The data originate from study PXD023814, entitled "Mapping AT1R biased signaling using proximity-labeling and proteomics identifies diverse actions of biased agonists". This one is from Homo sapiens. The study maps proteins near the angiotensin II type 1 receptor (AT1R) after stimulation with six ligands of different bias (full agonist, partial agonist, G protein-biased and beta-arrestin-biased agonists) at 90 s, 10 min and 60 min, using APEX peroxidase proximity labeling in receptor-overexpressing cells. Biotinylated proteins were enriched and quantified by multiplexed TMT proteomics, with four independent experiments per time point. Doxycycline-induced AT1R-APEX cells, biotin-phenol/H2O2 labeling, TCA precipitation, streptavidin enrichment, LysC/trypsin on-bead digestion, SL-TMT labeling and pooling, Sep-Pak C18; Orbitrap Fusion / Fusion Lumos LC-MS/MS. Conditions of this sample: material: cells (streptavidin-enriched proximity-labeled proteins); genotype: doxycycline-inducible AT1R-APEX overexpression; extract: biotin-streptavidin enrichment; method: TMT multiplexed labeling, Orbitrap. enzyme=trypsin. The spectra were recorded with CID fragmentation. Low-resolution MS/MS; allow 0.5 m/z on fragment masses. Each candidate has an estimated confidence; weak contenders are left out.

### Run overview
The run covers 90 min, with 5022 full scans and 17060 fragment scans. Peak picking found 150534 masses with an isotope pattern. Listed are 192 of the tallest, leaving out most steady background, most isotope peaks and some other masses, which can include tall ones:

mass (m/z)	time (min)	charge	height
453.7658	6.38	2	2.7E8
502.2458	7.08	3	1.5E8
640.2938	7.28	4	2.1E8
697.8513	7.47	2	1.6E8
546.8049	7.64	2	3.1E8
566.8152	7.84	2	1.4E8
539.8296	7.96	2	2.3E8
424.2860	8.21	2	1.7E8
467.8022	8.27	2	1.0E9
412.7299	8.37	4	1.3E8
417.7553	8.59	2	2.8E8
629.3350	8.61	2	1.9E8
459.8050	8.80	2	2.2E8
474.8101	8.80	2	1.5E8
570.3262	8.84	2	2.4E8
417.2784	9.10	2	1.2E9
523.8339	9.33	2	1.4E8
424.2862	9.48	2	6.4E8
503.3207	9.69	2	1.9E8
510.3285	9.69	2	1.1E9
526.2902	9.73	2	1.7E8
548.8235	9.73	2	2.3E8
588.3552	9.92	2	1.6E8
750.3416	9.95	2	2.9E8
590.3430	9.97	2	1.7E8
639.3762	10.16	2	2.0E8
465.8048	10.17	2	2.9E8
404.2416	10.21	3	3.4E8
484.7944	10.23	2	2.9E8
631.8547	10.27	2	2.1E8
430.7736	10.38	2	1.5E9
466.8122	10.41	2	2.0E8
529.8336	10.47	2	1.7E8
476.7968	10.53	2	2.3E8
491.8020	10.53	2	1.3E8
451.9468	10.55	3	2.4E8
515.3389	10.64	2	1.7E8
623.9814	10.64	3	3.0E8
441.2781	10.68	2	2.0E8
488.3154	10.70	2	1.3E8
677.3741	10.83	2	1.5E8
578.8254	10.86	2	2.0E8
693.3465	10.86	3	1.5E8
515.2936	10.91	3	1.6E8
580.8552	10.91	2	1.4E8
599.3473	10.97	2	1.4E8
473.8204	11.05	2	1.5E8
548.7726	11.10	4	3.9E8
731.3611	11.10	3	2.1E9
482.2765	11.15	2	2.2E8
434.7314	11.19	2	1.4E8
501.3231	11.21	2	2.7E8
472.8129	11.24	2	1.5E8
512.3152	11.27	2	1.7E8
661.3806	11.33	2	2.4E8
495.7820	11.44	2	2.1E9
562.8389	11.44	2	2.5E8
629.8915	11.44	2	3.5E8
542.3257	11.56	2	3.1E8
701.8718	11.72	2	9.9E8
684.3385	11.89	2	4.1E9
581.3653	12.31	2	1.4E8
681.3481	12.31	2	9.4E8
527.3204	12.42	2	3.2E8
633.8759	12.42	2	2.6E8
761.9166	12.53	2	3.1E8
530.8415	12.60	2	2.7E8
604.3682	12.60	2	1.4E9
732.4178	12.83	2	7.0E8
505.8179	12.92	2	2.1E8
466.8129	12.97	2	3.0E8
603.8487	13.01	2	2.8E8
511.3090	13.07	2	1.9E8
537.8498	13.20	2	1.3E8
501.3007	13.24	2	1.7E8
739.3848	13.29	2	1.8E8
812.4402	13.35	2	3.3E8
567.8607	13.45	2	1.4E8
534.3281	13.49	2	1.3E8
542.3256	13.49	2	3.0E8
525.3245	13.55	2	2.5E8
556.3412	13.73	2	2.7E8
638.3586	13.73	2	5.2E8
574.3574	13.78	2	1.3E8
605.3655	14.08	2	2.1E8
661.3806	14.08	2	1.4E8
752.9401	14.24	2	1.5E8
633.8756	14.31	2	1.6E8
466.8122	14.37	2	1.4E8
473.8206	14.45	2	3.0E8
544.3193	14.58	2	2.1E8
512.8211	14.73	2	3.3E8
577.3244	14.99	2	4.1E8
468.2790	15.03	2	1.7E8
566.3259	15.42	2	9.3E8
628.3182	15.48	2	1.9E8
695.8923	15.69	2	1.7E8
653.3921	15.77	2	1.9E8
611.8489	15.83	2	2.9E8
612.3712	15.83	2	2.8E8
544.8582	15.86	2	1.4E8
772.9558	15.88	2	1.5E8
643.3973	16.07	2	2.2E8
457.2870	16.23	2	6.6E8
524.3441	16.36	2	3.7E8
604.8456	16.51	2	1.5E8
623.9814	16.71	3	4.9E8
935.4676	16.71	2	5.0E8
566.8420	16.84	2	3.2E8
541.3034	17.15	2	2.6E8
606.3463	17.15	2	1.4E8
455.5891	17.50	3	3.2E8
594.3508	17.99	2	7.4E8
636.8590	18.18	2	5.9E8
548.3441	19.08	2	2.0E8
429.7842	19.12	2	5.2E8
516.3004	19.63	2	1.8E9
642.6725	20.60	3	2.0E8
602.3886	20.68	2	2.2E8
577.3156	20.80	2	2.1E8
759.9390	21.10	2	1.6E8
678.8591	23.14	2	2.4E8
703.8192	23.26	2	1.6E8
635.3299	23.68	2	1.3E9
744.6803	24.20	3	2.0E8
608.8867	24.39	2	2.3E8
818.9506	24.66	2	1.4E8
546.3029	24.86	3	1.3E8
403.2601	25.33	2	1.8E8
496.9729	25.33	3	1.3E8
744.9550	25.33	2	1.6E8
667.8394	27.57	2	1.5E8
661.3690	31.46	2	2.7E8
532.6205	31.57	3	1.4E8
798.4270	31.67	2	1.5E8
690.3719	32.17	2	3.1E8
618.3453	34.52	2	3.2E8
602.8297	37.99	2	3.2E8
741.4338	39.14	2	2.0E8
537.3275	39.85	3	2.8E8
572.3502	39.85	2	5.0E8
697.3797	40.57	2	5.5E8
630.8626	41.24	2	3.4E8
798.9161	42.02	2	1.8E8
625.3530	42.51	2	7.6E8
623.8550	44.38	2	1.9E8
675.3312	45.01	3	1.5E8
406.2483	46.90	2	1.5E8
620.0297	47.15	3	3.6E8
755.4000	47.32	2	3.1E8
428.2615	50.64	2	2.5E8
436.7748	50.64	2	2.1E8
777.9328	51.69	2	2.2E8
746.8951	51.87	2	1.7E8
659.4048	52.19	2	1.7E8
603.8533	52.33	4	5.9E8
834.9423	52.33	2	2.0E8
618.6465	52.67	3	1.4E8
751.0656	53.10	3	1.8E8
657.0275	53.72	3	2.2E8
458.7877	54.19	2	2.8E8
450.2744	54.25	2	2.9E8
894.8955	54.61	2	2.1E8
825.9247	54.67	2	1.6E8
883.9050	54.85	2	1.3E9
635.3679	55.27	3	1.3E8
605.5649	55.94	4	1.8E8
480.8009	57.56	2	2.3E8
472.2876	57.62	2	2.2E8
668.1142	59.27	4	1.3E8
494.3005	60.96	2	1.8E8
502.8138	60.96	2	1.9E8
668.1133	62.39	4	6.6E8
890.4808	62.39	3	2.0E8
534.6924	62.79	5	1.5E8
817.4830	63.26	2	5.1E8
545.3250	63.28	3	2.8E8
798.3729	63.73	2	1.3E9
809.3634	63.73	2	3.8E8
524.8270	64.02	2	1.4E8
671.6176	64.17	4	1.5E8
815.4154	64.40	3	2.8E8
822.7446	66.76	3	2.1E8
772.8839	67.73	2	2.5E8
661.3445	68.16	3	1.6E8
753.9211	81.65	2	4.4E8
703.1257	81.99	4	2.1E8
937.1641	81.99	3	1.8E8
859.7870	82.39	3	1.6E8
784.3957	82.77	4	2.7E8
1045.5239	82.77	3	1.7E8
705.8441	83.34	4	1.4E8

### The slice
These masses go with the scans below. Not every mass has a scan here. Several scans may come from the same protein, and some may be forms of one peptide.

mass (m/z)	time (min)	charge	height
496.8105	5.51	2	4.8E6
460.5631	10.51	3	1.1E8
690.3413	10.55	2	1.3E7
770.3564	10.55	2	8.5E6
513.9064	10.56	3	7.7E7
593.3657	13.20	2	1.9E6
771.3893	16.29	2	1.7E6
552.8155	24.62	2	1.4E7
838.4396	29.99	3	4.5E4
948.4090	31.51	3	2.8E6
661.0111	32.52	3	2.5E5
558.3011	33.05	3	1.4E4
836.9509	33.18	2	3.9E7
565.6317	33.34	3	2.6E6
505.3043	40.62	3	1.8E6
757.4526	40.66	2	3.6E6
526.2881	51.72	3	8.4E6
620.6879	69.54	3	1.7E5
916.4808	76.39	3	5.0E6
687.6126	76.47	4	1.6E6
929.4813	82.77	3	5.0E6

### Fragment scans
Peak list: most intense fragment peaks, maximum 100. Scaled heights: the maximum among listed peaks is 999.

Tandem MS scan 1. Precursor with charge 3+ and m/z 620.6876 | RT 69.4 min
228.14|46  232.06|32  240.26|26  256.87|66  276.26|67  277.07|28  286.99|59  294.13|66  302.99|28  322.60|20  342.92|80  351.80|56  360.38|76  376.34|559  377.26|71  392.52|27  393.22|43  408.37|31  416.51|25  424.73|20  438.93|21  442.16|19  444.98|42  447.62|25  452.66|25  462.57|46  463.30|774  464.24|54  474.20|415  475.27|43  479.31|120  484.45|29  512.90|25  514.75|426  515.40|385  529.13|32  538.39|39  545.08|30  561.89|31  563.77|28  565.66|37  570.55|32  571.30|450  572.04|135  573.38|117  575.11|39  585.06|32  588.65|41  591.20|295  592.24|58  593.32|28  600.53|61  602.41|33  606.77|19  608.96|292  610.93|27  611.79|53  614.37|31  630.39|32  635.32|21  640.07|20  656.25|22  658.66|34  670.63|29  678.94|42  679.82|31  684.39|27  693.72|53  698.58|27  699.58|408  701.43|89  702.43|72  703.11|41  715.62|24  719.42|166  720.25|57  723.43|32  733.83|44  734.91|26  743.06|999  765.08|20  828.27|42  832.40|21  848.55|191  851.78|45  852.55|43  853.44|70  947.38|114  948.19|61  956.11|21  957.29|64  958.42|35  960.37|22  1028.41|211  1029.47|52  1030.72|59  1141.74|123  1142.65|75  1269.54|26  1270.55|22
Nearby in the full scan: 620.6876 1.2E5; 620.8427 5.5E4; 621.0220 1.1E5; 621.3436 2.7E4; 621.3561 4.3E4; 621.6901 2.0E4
Hits: {"[+229.1629]-LQDLEEALQQSK[+229.1629]": "99%"}
Source protein: Keratin, type II cytoskeletal 1b (KRT77, Q7Z794) (or a close relative), a common contaminant
Ions assigned:
* 376.34 = y1
* 377.26 = y1 M+1
* 463.30 = y2
* 464.24 = y2 M+1
* 479.31 = b6 2+
* 514.75 = b7 2+
* 571.30 = b8 2+
* 573.38 = y3-H2O
* 591.20 = y3
* 592.24 = y3 M+1
* 699.58 = b10 2+ or b4
* 701.43 = y4-H2O
* 719.42 = y4
* 720.25 = y4 M+1
* 743.06 = b11 2+
* 832.40 = y5
* 1028.41 = b7
* 1029.47 = b7 M+1
* 1141.74 = b8
* 1142.65 = b8 M+1
* 1269.54 = b9
* 1270.55 = b9 M+1

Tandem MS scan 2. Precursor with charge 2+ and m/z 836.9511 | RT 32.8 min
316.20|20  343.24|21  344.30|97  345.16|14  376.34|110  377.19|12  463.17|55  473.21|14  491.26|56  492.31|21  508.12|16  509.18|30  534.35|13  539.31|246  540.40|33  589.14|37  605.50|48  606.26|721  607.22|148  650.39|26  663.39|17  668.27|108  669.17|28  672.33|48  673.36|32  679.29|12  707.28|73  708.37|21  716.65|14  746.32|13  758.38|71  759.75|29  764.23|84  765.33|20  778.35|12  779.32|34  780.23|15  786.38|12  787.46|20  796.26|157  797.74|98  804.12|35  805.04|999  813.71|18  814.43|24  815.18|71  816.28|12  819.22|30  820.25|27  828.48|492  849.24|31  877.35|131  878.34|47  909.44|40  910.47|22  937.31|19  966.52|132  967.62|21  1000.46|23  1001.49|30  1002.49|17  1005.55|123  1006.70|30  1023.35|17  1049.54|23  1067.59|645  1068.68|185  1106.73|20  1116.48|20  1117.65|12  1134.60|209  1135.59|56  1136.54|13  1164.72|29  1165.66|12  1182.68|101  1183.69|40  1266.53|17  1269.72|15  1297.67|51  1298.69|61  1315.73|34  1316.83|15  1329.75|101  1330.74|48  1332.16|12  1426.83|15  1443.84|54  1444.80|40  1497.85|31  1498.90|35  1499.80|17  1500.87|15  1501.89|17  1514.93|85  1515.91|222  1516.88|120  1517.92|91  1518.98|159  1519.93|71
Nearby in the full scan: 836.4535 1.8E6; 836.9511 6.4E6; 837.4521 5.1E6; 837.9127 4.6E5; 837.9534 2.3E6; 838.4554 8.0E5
Hits: {"[+229.1629]-NFDTGLQEYK[+229.1629]": "99%"}
Source protein: Occludin (OCLN, Q16625)
Ions assigned:
* 316.20 = a1
* 344.30 = b1
* 376.34 = y1
* 377.19 = y1 M+1
* 463.17 = a2
* 491.26 = b2
* 492.31 = b2 M+1
* 539.31 = y2
* 540.40 = y2 M+1
* 589.14 = b3-NH3
* 606.26 = b3
* 607.22 = b3 M+1
* 650.39 = y3-H2O
* 668.27 = y3
* 669.17 = y3 M+1
* 707.28 = b4
* 708.37 = b4 M+1
* 764.23 = b5
* 765.33 = b5 M+1
* 779.32 = y4-NH3
* 780.23 = y4-NH3 M+1
* 796.26 = y4
* 877.35 = b6
* 878.34 = b6 M+1
* 909.44 = y5
* 910.47 = y5 M+1
* 966.52 = y6
* 967.62 = y6 M+1
* 1005.55 = b7
* 1006.70 = b7 M+1
* 1049.54 = y7-H2O
* 1067.59 = y7
* 1068.68 = y7 M+1
* 1116.48 = b8-H2O
* 1134.60 = b8
* 1135.59 = b8 M+1
* 1164.72 = y8-H2O
* 1182.68 = y8
* 1183.69 = y8 M+1
* 1297.67 = b9
* 1329.75 = y9
* 1330.74 = y9 M+1

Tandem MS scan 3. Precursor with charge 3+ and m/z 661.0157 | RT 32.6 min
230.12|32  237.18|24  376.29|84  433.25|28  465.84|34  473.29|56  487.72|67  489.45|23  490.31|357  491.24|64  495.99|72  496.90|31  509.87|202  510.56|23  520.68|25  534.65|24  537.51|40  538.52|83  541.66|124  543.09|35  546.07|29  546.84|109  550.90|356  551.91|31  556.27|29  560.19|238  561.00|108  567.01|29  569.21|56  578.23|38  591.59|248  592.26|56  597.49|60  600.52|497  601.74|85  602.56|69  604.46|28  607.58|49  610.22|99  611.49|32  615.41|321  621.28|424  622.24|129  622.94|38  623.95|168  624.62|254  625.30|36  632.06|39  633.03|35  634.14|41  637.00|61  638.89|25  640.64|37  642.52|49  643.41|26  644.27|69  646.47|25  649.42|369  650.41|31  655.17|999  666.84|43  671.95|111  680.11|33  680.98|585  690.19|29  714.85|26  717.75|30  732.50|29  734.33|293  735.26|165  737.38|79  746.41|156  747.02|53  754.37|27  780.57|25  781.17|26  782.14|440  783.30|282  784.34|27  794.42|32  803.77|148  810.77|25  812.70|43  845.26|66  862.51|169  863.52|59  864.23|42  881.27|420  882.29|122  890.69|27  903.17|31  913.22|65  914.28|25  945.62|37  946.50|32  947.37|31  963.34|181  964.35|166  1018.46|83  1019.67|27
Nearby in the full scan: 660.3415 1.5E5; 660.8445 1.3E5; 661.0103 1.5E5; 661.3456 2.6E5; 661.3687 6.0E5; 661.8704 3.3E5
Hits: {"[+229.1629]-MEYEVHTQLMNK[+229.1629]": "99%"}
Source protein: C2 domain-containing protein 5 (C2CD5, Q86YS7)
Ions assigned:
* 376.29 = y1
* 490.31 = y2
* 491.24 = y2 M+1
* 509.87 = b6 2+
* 550.90 = y7 2+
* 560.19 = b7 2+
* 600.52 = y8 2+
* 615.41 = b8-H2O 2+
* 621.28 = y3
* 622.24 = y3 M+1
* 624.62 = b8 2+
* 655.17 = precursor-H2O 3+
* 671.95 = b9-H2O 2+
* 680.98 = b9 2+
* 734.33 = y4
* 735.26 = y4 M+1
* 746.41 = y10 2+ or b10 2+
* 782.14 = b4
* 783.30 = b4 M+1
* 803.77 = b11 2+
* 862.51 = y5
* 863.52 = y5 M+1
* 881.27 = b5
* 882.29 = b5 M+1
* 963.34 = y6
* 1018.46 = b6

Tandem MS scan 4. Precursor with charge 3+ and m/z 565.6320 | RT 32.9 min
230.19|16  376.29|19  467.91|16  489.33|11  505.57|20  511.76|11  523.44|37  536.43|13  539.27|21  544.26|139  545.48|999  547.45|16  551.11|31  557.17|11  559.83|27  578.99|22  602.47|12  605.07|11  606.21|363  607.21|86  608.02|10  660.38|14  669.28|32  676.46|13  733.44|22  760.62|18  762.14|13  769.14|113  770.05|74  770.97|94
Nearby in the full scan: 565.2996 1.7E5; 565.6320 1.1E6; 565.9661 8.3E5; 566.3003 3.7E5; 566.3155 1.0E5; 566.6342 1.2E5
Hits: {"[+229.1629]-NFDTGLQEYK[+229.1629] with a sodium ion in place of a proton (+21.982 Da); the site is not settled": "70%", "none of these": "30%"}
Source protein: Occludin (OCLN, Q16625), if the peptide is right
Ions assigned:
* 539.27 = y2
* 545.48 = y7 2+
* 559.83 = precursor-H2O 3+
* 578.99 = b8 2+
* 606.21 = b3
* 607.21 = b3 M+1

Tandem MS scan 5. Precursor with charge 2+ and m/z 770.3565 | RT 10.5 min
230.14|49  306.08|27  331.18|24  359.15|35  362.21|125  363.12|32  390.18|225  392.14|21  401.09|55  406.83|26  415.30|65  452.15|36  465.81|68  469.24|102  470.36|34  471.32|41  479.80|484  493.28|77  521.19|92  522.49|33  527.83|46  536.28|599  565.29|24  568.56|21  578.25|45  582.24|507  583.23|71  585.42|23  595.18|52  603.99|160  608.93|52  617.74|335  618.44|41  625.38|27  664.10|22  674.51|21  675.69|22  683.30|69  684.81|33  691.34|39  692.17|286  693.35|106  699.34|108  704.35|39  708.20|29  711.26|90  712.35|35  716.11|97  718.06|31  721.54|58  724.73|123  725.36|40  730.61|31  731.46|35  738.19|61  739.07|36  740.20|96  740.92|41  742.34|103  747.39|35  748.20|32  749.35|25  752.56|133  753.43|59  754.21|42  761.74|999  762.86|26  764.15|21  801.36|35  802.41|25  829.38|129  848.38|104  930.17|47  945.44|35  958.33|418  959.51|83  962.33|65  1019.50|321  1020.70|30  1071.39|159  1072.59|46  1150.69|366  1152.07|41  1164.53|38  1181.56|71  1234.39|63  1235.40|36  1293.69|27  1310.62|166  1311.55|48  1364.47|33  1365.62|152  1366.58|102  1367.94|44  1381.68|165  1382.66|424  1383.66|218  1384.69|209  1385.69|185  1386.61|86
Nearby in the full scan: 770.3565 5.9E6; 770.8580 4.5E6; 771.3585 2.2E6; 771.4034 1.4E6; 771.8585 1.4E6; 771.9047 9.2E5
Hits: {"[+229.1629]-C[+57.0215]MGNHELYMR": "99%"}
Source protein: Ezrin (EZR, P15311) (or a close relative)
Ions assigned:
* 306.08 = y2
* 362.21 = a1
* 390.18 = b1
* 452.15 = y3-NH3
* 469.24 = y3
* 470.36 = y3 M+1
* 479.80 = b6 2+
* 493.28 = a2
* 521.19 = b2
* 536.28 = b7 2+
* 565.29 = y4-NH3
* 578.25 = b3
* 582.24 = y4
* 583.23 = y4 M+1
* 617.74 = b8 2+
* 692.17 = b4
* 711.26 = y5
* 712.35 = y5 M+1
* 761.74 = precursor-H2O 2+
* 801.36 = a5
* 829.38 = b5
* 848.38 = y6
* 945.44 = y7-NH3
* 958.33 = b6
* 959.51 = b6 M+1
* 962.33 = y7
* 1019.50 = y8
* 1071.39 = b7
* 1150.69 = y9
* 1365.62 = b9
* 1366.58 = b9 M+1

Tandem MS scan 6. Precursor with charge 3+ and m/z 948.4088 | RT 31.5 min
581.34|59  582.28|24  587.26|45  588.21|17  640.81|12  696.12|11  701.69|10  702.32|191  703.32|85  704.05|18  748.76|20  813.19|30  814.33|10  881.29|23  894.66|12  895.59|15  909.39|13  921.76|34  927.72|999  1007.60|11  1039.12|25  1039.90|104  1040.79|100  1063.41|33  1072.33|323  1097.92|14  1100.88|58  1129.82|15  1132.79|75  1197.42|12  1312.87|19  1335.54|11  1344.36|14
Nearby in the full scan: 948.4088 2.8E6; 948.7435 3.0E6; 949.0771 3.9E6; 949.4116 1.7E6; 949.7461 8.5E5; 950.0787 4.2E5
Hits: {"[+229.1629]-ELDDYREESEEYM[+15.9949]AAADEYNR": "99%"}
Source protein: Occludin (OCLN, Q16625)
Ions assigned:
* 581.34 = y4
* 582.28 = y4 M+1
* 587.26 = b3
* 588.21 = b3 M+1
* 702.32 = b4
* 703.32 = b4 M+1
* 813.19 = b11 2+
* 1039.12 = b15 2+

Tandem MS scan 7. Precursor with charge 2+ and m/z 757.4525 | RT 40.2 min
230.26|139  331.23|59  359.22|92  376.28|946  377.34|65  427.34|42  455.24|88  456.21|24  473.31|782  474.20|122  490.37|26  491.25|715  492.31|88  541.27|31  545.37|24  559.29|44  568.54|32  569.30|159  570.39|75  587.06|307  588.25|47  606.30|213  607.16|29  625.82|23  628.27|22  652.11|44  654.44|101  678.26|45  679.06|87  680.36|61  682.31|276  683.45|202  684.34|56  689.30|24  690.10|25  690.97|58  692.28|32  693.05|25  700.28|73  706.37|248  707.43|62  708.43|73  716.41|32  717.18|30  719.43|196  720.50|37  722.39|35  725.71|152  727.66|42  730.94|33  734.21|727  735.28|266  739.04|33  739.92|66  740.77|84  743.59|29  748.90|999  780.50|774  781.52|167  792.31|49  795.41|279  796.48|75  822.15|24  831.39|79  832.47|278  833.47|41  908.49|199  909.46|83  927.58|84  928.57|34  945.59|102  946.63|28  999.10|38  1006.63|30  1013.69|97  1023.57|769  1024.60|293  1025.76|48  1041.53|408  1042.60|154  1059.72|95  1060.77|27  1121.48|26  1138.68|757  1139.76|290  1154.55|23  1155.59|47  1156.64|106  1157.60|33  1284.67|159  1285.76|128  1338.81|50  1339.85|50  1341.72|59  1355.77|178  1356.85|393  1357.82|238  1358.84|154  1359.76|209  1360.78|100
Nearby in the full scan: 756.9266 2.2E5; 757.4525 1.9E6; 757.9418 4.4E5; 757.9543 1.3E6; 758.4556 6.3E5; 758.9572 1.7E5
Hits: {"[+229.1629]-PQNLLIDDK[+229.1629]": "99%"}
Source protein: Cyclin-dependent kinase 1 (CDK1, P06493)
Ions assigned:
* 359.22 = y1-NH3
* 376.28 = y1
* 377.34 = y1 M+1
* 427.34 = a2
* 455.24 = b2
* 456.21 = b2 M+1
* 473.31 = y6 2+ or y2-H2O
* 491.25 = y2
* 492.31 = y2 M+1
* 541.27 = a3
* 569.30 = b3
* 570.39 = b3 M+1
* 606.30 = y3
* 607.16 = y3 M+1
* 682.31 = b4
* 719.43 = y4
* 720.50 = y4 M+1
* 748.90 = precursor-H2O 2+
* 795.41 = b5
* 796.48 = b5 M+1
* 832.47 = y5
* 833.47 = y5 M+1
* 908.49 = b6
* 909.46 = b6 M+1
* 927.58 = y6-H2O
* 945.59 = y6
* 946.63 = y6 M+1
* 1006.63 = b7-NH3
* 1023.57 = b7
* 1024.60 = b7 M+1
* 1059.72 = y7
* 1060.77 = y7 M+1
* 1121.48 = b8-NH3
* 1138.68 = b8
* 1139.76 = b8 M+1

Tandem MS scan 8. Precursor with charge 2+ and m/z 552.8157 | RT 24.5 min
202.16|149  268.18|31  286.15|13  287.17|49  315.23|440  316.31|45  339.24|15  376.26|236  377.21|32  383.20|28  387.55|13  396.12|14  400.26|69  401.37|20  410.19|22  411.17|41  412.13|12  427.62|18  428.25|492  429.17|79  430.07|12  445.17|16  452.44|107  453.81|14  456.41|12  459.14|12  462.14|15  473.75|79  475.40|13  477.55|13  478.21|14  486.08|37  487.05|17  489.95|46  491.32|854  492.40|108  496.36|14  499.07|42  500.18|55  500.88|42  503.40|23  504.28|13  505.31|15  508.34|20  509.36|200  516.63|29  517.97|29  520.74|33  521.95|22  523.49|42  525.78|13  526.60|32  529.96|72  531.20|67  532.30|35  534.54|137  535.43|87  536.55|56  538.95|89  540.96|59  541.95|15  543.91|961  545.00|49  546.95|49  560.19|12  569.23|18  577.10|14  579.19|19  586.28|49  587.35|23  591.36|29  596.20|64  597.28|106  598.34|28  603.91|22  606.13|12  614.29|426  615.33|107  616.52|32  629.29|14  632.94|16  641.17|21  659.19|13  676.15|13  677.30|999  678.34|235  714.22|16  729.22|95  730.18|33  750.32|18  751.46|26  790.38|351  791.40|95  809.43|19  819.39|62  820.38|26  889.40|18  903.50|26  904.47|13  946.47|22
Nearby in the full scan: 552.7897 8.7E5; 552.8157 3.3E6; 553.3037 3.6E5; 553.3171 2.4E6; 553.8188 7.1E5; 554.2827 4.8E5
Hits: {"SNILWDK[+229.1629]": "99%"}
Source protein: Occludin (OCLN, Q16625)
Ions assigned:
* 202.16 = b2
* 287.17 = a3
* 315.23 = b3
* 376.26 = y1
* 377.21 = y1 M+1
* 410.19 = b4-H2O
* 411.17 = b4-NH3
* 412.13 = b4-NH3 M+1
* 428.25 = b4
* 429.17 = b4 M+1
* 452.44 = y5 2+
* 491.32 = y2
* 492.40 = y2 M+1
* 509.36 = y6 2+
* 543.91 = precursor-H2O 2+
* 597.28 = b5-NH3
* 598.34 = b5-NH3 M+1
* 614.29 = b5
* 615.33 = b5 M+1
* 677.30 = y3
* 678.34 = y3 M+1
* 729.22 = b6
* 730.18 = b6 M+1
* 790.38 = y4
* 791.40 = y4 M+1
* 903.50 = y5
* 904.47 = y5 M+1

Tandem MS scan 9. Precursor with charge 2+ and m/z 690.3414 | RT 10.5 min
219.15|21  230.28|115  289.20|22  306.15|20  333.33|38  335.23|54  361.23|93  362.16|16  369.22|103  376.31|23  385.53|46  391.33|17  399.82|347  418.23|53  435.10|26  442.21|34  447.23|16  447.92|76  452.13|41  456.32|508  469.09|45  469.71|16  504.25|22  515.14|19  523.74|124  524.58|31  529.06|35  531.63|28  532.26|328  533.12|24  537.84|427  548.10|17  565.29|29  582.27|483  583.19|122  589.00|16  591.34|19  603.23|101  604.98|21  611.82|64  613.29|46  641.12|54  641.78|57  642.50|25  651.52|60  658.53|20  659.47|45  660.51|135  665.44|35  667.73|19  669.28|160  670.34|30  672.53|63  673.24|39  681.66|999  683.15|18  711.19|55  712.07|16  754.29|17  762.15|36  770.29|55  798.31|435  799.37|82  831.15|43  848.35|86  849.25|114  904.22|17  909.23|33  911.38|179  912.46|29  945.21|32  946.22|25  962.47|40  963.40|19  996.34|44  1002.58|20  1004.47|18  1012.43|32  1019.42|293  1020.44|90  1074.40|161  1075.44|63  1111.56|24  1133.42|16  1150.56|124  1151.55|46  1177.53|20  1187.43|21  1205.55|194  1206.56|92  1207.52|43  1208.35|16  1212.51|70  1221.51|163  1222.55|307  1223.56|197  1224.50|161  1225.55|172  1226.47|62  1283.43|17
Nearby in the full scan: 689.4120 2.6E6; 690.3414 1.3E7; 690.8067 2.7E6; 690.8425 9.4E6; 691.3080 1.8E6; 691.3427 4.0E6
Compared with scan 5, this peptide measures about 160.03 Da lighter. The two peak together, so the shorter may have broken off the longer in the ion source. Recurring here: that scan's y2, y3, y4, y6, y7 and y8. Moved by the same mass: scan 5's b2 to 361.23 (b1 here), b3 to 418.23 (b2 here), b4 to 532.26 (b3 here), b5 to 669.28 (b4 here), b6 to 798.31 (b5 here).
Hits: {"[+229.1629]-MGNHELYMR": "99%"}
Source protein: Ezrin (EZR, P15311) (or a close relative)
Ions assigned:
* 306.15 = y2
* 361.23 = b1
* 362.16 = b1 M+1
* 399.82 = b5 2+
* 418.23 = b2
* 452.13 = y3-NH3
* 456.32 = b6 2+
* 469.09 = y3
* 504.25 = a3
* 532.26 = b3
* 533.12 = b3 M+1
* 537.84 = b7 2+
* 565.29 = y4-NH3
* 582.27 = y4
* 583.19 = y4 M+1
* 603.23 = b8 2+
* 669.28 = b4
* 670.34 = b4 M+1
* 681.66 = precursor-H2O 2+
* 798.31 = b5
* 799.37 = b5 M+1
* 848.35 = y6
* 911.38 = b6
* 912.46 = b6 M+1
* 962.47 = y7
* 963.40 = y7 M+1
* 1019.42 = y8
* 1020.44 = y8 M+1
* 1074.40 = b7
* 1075.44 = b7 M+1
* 1187.43 = b8-H2O
* 1205.55 = b8
* 1206.56 = b8 M+1

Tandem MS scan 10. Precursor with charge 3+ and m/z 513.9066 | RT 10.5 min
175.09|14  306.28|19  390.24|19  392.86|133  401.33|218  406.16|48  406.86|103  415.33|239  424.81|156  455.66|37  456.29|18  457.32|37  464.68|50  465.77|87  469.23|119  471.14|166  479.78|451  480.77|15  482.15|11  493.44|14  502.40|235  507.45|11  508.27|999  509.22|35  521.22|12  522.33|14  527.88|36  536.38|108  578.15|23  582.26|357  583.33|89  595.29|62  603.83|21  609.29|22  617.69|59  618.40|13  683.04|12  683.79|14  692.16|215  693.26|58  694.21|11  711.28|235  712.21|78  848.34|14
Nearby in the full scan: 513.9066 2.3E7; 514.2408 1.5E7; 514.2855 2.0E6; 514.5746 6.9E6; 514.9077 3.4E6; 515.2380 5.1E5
The same neutral mass as scan 5, in a different charge state and at about the same time. The peaks in common include scan 5's b4, b6 2+, b7 2+, b8 2+, y3, y4, y5 and y6.
Hits: {"[+229.1629]-C[+57.0215]MGNHELYMR": "99%"}
Source protein: Ezrin (EZR, P15311) (or a close relative)
Ions assigned:
* 406.16 = b5-H2O 2+
* 415.33 = b5 2+
* 424.81 = y6 2+
* 469.23 = y3
* 471.14 = b6-NH3 2+ or b6-H2O 2+
* 479.78 = b6 2+
* 508.27 = precursor-H2O 3+
* 536.38 = b7 2+
* 578.15 = b3
* 582.26 = y4
* 583.33 = y4 M+1
* 617.69 = b8 2+
* 692.16 = b4
* 711.28 = y5
* 712.21 = y5 M+1
* 848.34 = y6

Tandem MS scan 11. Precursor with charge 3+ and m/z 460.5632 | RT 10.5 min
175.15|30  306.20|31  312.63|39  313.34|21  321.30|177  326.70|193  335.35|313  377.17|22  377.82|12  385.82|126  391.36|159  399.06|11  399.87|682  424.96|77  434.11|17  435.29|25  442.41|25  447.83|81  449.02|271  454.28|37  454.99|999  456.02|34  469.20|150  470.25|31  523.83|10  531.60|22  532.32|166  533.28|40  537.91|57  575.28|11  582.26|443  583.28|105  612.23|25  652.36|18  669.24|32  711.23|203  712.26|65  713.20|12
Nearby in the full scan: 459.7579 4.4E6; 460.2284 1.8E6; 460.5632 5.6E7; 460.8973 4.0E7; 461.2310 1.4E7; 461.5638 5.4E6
The same neutral mass as scan 9, in a different charge state and at about the same time. The peaks in common include scan 9's b3, b4, b5 2+, b7 2+, y2, y3 and y4.
Hits: {"[+229.1629]-MGNHELYMR": "99%"}
Source protein: Ezrin (EZR, P15311) (or a close relative)
Ions assigned:
* 175.15 = y1
* 306.20 = y2
* 335.35 = b4 2+
* 399.87 = b5 2+
* 424.96 = y6 2+
* 454.99 = precursor-H2O 3+
* 469.20 = y3
* 470.25 = y3 M+1
* 532.32 = b3
* 533.28 = b3 M+1
* 537.91 = b7 2+
* 582.26 = y4
* 583.28 = y4 M+1
* 669.24 = b4
* 711.23 = y5
* 712.26 = y5 M+1

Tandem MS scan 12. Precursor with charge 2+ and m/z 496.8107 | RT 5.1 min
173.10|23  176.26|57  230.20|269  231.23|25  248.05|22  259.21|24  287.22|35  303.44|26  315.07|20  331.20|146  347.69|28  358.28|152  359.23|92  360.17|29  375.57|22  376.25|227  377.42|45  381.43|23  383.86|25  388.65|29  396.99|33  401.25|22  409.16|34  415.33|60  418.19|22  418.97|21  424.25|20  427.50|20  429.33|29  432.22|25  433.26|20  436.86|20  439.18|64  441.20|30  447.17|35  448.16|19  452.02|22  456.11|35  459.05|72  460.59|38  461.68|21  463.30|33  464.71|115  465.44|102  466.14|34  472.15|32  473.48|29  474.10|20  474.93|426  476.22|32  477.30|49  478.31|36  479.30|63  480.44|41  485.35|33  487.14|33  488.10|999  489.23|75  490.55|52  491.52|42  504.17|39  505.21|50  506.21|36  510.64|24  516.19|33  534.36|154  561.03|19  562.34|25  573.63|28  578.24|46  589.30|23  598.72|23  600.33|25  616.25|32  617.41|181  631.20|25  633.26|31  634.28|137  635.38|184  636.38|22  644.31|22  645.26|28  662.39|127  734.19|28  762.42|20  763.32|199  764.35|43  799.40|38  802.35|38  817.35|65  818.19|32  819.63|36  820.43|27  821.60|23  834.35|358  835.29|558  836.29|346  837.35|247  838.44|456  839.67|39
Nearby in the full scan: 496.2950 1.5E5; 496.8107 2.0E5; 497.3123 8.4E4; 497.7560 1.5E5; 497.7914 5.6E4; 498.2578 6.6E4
Hits: no confident match

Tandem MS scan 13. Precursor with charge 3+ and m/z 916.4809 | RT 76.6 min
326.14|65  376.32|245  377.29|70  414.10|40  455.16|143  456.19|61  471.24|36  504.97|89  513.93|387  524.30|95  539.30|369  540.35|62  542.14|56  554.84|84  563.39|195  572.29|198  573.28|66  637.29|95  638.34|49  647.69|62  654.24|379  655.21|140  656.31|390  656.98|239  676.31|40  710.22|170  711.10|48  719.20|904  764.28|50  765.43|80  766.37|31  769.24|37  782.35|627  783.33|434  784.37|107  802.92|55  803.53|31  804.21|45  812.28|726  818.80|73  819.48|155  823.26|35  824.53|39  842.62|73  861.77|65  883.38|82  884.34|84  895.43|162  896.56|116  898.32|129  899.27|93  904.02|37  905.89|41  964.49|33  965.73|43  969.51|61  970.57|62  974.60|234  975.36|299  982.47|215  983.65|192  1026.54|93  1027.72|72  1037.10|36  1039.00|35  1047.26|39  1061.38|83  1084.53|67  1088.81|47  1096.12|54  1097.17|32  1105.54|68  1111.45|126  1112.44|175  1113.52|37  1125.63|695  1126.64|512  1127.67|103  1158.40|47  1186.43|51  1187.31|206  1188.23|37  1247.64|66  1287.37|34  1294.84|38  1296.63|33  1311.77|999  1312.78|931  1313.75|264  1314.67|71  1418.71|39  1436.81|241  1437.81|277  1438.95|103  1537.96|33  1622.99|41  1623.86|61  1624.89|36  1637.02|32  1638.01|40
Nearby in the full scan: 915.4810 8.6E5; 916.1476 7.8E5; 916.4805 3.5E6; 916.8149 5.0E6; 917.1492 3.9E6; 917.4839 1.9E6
Hits: {"[+229.1629]-ALGTPNNEVWPEVESLQDYK[+229.1629]": "99%"}
Source protein: Cyclin-dependent kinase 1 (CDK1, P06493)
Ions assigned:
* 376.32 = y1
* 377.29 = y1 M+1
* 414.10 = b2
* 471.24 = b3
* 513.93 = b8 2+
* 539.30 = y2
* 540.35 = y2 M+1
* 563.39 = b9 2+
* 572.29 = b4
* 573.28 = b4 M+1
* 637.29 = y3-NH3
* 638.34 = y3-NH3 M+1
* 654.24 = y3
* 655.21 = y3 M+1
* 656.31 = b10 2+
* 719.20 = y10 2+
* 764.28 = y4-H2O
* 765.43 = b6-H2O or y4-NH3
* 782.35 = y4
* 812.28 = y11 2+
* 883.38 = b14 2+
* 895.43 = y5
* 896.56 = y5 M+1
* 964.49 = y6-H2O
* 974.60 = b16-H2O 2+ or y14-NH3 2+
* 982.47 = y6
* 1026.54 = b8
* 1027.72 = b8 M+1
* 1111.45 = y7
* 1125.63 = b9
* 1126.64 = b9 M+1
* 1311.77 = b10
* 1312.78 = b10 M+1
* 1418.71 = y10-H2O
* 1436.81 = y10

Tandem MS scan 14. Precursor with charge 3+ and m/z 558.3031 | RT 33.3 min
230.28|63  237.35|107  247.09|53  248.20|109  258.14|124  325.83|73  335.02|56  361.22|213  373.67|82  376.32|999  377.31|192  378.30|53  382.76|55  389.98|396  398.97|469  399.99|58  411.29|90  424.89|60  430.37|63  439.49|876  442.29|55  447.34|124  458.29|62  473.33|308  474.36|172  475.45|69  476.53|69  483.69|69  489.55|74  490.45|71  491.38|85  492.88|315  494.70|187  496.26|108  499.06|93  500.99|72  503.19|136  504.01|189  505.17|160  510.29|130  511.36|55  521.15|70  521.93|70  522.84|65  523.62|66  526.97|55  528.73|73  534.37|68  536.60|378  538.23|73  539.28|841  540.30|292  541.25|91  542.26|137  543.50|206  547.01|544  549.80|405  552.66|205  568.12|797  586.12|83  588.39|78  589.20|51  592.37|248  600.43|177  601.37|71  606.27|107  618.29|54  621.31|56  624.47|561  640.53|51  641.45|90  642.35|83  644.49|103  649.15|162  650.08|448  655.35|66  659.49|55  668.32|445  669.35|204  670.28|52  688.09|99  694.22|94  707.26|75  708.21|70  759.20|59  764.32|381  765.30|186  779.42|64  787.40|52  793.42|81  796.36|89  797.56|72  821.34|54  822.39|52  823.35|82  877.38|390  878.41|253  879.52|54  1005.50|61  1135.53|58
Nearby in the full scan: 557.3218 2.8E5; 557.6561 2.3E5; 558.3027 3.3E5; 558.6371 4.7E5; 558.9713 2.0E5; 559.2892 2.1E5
The same neutral mass as scan 2, in a different charge state and at about the same time. The peaks in common include scan 2's b4, b5, b6, b7, y1, y2, y3 and y4.
Hits: {"[+229.1629]-NFDTGLQEYK[+229.1629]": "99%"}
Source protein: Occludin (OCLN, Q16625)
Ions assigned:
* 373.67 = b5-H2O 2+
* 376.32 = y1
* 377.31 = y1 M+1
* 382.76 = b5 2+
* 398.97 = y4 2+
* 439.49 = b6 2+
* 483.69 = y6 2+
* 503.19 = b7 2+
* 534.37 = y7 2+
* 539.28 = y2
* 540.30 = y2 M+1
* 568.12 = b8 2+
* 606.27 = b3
* 649.15 = b9 2+
* 668.32 = y3
* 669.35 = y3 M+1
* 707.26 = b4
* 764.32 = b5
* 765.30 = b5 M+1
* 796.36 = y4
* 877.38 = b6
* 878.41 = b6 M+1
* 1005.50 = b7

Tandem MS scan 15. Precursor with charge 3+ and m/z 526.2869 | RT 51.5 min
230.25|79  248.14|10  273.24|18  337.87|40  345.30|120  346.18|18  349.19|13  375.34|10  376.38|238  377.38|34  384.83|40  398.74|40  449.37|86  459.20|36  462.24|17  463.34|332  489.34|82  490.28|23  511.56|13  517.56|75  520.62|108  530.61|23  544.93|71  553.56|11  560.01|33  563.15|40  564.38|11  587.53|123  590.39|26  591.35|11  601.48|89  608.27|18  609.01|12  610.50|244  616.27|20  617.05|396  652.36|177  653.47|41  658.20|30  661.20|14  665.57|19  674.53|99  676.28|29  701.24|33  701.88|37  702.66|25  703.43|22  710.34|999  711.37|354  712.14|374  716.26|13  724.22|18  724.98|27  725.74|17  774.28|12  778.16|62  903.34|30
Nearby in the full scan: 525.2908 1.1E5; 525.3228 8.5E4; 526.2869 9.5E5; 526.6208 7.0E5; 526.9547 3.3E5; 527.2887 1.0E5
Hits: unassigned

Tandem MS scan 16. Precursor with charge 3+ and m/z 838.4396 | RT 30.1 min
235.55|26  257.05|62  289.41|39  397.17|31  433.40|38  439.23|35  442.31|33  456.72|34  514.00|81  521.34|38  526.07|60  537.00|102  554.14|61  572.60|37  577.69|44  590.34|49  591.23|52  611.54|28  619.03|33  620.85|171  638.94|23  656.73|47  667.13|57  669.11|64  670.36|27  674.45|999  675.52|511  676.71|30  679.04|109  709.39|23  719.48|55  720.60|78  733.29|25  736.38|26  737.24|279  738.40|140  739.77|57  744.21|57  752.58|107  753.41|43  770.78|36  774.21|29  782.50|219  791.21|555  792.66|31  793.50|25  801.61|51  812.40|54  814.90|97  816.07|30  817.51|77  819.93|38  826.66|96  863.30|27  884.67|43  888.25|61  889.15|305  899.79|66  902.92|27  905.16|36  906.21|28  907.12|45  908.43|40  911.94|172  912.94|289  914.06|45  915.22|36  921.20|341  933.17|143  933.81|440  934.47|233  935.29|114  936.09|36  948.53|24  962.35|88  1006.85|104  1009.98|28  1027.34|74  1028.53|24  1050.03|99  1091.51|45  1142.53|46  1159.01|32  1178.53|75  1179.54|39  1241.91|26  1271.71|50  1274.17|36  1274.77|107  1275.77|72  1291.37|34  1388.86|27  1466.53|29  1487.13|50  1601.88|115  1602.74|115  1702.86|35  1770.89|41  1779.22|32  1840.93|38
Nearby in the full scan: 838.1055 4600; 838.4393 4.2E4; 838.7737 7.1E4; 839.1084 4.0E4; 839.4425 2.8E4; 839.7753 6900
Hits: {"[+229.1629]-SVSSFPVPQDNVDTHPGSGK[+229.1629]": "99%"}
Source protein: Autophagy-related protein 16-1 (ATG16L1, Q676U5)
Ions assigned:
* 433.40 = y2
* 590.34 = b4
* 620.85 = y10 2+
* 674.45 = y5
* 675.52 = y5 M+1
* 719.48 = b5-H2O
* 737.24 = b5
* 738.40 = b5 M+1
* 791.21 = y13 2+
* 801.61 = b13 2+
* 889.15 = y15 2+
* 911.94 = b15-H2O 2+ or b15-NH3 2+
* 933.81 = b7
* 962.35 = y16 2+
* 1601.88 = b13
* 1602.74 = b13 M+1
* 1702.86 = b14

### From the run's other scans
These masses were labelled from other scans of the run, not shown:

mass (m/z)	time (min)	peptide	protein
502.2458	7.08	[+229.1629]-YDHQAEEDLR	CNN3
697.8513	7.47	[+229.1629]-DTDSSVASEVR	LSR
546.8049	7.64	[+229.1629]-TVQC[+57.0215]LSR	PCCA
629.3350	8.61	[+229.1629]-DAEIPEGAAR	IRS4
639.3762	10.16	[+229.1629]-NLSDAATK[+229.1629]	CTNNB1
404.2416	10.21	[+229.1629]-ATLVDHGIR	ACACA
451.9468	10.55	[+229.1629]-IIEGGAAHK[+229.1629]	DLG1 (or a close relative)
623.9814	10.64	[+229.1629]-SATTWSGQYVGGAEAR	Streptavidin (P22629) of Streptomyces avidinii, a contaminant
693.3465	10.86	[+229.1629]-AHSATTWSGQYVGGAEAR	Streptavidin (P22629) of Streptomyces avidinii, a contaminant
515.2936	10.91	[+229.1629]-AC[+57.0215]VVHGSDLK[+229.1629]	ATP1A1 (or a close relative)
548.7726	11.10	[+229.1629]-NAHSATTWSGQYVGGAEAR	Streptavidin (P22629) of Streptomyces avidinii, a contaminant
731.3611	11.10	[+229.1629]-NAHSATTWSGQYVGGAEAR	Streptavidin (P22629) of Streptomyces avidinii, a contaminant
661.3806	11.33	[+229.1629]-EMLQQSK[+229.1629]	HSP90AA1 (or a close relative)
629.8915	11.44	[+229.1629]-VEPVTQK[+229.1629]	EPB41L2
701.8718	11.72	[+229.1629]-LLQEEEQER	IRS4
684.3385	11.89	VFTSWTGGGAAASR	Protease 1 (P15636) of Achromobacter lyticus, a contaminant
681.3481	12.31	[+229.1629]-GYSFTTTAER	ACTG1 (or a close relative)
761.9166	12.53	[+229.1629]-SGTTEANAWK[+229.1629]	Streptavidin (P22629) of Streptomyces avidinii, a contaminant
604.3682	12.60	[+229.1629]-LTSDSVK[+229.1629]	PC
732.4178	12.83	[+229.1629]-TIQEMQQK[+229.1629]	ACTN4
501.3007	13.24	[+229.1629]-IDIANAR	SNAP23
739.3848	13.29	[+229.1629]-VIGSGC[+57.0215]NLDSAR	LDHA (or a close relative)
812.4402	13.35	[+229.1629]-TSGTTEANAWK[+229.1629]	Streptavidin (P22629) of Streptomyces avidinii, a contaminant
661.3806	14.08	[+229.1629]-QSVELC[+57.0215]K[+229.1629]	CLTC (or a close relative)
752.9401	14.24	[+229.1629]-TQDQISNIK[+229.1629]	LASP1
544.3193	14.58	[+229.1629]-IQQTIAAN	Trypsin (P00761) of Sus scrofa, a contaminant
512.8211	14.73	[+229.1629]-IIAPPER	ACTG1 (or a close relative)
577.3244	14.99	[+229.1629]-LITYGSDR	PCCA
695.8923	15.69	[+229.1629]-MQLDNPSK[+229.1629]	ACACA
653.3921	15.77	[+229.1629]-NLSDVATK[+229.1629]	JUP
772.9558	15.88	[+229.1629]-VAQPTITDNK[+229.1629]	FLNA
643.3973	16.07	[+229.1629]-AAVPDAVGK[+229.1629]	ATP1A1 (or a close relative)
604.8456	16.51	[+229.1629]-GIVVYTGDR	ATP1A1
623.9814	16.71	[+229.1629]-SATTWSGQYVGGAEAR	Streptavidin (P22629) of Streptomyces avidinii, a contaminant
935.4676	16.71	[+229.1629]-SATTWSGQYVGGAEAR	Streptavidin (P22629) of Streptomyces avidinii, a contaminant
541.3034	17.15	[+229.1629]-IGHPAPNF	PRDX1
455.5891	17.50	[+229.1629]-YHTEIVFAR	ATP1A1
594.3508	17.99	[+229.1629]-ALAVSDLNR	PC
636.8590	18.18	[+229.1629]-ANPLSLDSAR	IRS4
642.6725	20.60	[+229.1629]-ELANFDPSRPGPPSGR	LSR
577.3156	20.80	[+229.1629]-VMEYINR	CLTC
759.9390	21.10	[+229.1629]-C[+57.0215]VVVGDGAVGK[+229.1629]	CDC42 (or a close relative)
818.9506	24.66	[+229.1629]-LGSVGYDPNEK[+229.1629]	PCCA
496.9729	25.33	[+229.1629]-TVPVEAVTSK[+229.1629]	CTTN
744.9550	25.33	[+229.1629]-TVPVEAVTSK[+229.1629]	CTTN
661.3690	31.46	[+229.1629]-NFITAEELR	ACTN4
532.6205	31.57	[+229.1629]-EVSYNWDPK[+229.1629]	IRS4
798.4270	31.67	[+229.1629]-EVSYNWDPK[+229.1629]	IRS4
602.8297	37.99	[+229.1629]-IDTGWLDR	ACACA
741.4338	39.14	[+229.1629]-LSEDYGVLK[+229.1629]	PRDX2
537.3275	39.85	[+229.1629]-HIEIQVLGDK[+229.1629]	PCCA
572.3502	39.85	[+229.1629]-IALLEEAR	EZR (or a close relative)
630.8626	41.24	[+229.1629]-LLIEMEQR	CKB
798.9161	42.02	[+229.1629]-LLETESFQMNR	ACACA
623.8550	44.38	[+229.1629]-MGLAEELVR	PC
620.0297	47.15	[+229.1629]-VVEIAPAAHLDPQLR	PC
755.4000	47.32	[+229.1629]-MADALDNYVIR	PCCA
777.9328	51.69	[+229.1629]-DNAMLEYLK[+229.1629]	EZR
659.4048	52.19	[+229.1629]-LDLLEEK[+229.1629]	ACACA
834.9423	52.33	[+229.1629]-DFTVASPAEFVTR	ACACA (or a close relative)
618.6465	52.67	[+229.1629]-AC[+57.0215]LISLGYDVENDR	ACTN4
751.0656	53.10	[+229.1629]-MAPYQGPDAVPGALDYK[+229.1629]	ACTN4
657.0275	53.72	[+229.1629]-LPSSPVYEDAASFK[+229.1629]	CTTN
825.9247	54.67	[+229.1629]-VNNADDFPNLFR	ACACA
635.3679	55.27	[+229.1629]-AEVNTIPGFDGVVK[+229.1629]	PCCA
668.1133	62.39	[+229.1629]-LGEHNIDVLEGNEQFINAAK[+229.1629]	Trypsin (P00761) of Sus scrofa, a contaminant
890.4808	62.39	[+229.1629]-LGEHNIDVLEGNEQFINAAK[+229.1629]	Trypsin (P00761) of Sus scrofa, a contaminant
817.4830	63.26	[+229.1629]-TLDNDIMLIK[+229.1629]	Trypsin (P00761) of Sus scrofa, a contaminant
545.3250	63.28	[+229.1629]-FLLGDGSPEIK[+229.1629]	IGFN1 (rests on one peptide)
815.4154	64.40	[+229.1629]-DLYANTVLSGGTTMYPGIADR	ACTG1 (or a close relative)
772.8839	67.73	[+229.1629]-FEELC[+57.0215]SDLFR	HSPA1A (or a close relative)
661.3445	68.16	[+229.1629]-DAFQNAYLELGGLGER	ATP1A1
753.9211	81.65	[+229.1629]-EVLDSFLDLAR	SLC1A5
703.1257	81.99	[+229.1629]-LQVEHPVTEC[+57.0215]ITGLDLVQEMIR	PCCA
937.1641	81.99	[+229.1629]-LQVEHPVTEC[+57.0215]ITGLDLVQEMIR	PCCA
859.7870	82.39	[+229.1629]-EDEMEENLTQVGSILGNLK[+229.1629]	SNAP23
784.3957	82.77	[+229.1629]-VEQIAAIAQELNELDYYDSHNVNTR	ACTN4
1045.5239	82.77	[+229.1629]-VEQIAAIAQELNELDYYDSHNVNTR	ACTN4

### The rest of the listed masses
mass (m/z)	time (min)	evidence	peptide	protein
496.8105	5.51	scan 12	not assigned	-
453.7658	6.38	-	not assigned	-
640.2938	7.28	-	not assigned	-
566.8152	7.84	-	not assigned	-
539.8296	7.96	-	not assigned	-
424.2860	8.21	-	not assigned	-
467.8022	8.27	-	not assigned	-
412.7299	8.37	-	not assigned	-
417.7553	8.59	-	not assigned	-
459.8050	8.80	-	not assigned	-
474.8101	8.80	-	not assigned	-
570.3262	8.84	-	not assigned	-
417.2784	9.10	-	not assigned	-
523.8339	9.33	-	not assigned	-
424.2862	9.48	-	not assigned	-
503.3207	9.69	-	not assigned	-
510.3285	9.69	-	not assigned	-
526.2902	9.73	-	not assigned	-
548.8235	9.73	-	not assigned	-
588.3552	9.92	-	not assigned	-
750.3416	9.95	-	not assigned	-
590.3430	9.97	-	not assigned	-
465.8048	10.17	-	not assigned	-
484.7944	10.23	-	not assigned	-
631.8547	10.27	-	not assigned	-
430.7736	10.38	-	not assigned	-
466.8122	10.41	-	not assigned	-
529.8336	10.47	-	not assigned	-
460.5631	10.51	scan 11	[+229.1629]-MGNHELYMR	EZR (or a close relative)
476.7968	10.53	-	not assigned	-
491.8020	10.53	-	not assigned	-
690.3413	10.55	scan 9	[+229.1629]-MGNHELYMR	EZR (or a close relative)
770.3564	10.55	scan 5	[+229.1629]-C[+57.0215]MGNHELYMR	EZR (or a close relative)
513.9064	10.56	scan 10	[+229.1629]-C[+57.0215]MGNHELYMR	EZR (or a close relative)
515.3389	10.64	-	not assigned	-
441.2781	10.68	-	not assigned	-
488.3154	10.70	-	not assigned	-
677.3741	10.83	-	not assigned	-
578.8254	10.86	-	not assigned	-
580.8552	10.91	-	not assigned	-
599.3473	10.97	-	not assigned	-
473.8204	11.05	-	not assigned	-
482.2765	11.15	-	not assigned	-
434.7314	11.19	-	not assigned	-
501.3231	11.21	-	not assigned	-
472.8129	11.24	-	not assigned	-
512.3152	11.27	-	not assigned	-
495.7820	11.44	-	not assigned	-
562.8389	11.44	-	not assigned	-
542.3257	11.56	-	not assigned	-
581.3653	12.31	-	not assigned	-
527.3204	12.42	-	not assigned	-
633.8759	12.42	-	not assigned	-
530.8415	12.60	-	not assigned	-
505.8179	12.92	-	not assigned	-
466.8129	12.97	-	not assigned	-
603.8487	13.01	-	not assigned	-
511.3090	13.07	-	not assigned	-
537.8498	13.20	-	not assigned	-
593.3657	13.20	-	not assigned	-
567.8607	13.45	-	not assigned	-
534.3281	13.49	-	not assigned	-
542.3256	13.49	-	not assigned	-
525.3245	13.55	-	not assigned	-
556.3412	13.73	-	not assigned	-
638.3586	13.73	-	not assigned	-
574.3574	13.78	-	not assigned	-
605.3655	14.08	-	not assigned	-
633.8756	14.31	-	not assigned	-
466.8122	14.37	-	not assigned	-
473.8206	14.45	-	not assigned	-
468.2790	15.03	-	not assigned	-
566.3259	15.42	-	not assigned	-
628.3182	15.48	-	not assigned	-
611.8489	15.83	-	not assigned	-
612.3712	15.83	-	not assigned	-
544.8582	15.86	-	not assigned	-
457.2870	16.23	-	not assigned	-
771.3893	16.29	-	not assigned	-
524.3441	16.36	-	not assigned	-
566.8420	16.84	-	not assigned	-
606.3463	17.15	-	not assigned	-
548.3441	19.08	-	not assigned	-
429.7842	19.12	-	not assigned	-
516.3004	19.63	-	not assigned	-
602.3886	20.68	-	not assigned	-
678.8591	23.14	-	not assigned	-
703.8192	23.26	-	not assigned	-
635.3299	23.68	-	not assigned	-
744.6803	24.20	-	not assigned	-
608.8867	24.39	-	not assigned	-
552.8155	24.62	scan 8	SNILWDK[+229.1629]	OCLN
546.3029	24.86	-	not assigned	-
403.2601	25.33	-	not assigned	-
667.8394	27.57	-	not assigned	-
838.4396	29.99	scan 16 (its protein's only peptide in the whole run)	[+229.1629]-SVSSFPVPQDNVDTHPGSGK[+229.1629]	ATG16L1 (rests on one peptide)
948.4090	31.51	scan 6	[+229.1629]-ELDDYREESEEYM[+15.9949]AAADEYNR	OCLN
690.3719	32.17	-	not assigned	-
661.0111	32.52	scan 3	[+229.1629]-MEYEVHTQLMNK[+229.1629]	C2CD5
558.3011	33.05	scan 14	[+229.1629]-NFDTGLQEYK[+229.1629]	OCLN
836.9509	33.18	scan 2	[+229.1629]-NFDTGLQEYK[+229.1629]	OCLN
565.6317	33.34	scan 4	[+229.1629]-NFDTGLQEYK[+229.1629] with a sodium ion in place of a proton (+21.982 Da); the site is not settled (uncertain)	OCLN, if the peptide is right
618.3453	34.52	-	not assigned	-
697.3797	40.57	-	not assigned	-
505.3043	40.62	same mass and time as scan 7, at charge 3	[+229.1629]-PQNLLIDDK[+229.1629]	CDK1
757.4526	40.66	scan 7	[+229.1629]-PQNLLIDDK[+229.1629]	CDK1
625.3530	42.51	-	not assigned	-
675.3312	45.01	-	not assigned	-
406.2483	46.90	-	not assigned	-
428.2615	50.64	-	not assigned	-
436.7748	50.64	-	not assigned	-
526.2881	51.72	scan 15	not assigned	-
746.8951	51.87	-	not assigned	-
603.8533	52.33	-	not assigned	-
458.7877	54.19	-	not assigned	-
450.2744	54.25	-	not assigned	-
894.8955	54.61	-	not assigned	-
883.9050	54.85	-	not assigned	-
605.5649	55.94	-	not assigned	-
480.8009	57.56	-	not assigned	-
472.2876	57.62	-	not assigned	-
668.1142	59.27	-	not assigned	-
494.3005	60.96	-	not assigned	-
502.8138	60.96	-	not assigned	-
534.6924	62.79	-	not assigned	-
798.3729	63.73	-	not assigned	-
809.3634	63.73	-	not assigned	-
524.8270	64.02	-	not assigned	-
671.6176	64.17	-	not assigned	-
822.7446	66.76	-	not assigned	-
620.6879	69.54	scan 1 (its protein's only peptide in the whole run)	[+229.1629]-LQDLEEALQQSK[+229.1629]	KRT77 (or a close relative), a contaminant (rests on one peptide)
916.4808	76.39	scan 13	[+229.1629]-ALGTPNNEVWPEVESLQDYK[+229.1629]	CDK1
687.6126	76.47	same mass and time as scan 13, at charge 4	[+229.1629]-ALGTPNNEVWPEVESLQDYK[+229.1629]	CDK1
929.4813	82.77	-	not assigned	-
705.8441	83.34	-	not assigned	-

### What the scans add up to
- Scans 2, 6, 8 and 14: 3 peptides of Occludin (OCLN, Q16625). These scans cover residues 277-283, 435-444 and 463-483 of its 522 residues. Scan 4 may belong here too.
- Scans 5, 9, 10 and 11: 2 peptides of Ezrin (EZR, P15311). These scans cover residues 284-293 of its 586 residues. Each could also come from a close relative.
- Scans 7 and 13: 2 peptides of Cyclin-dependent kinase 1 (CDK1, P06493). These scans cover residues 131-139 and 219-238 of its 297 residues.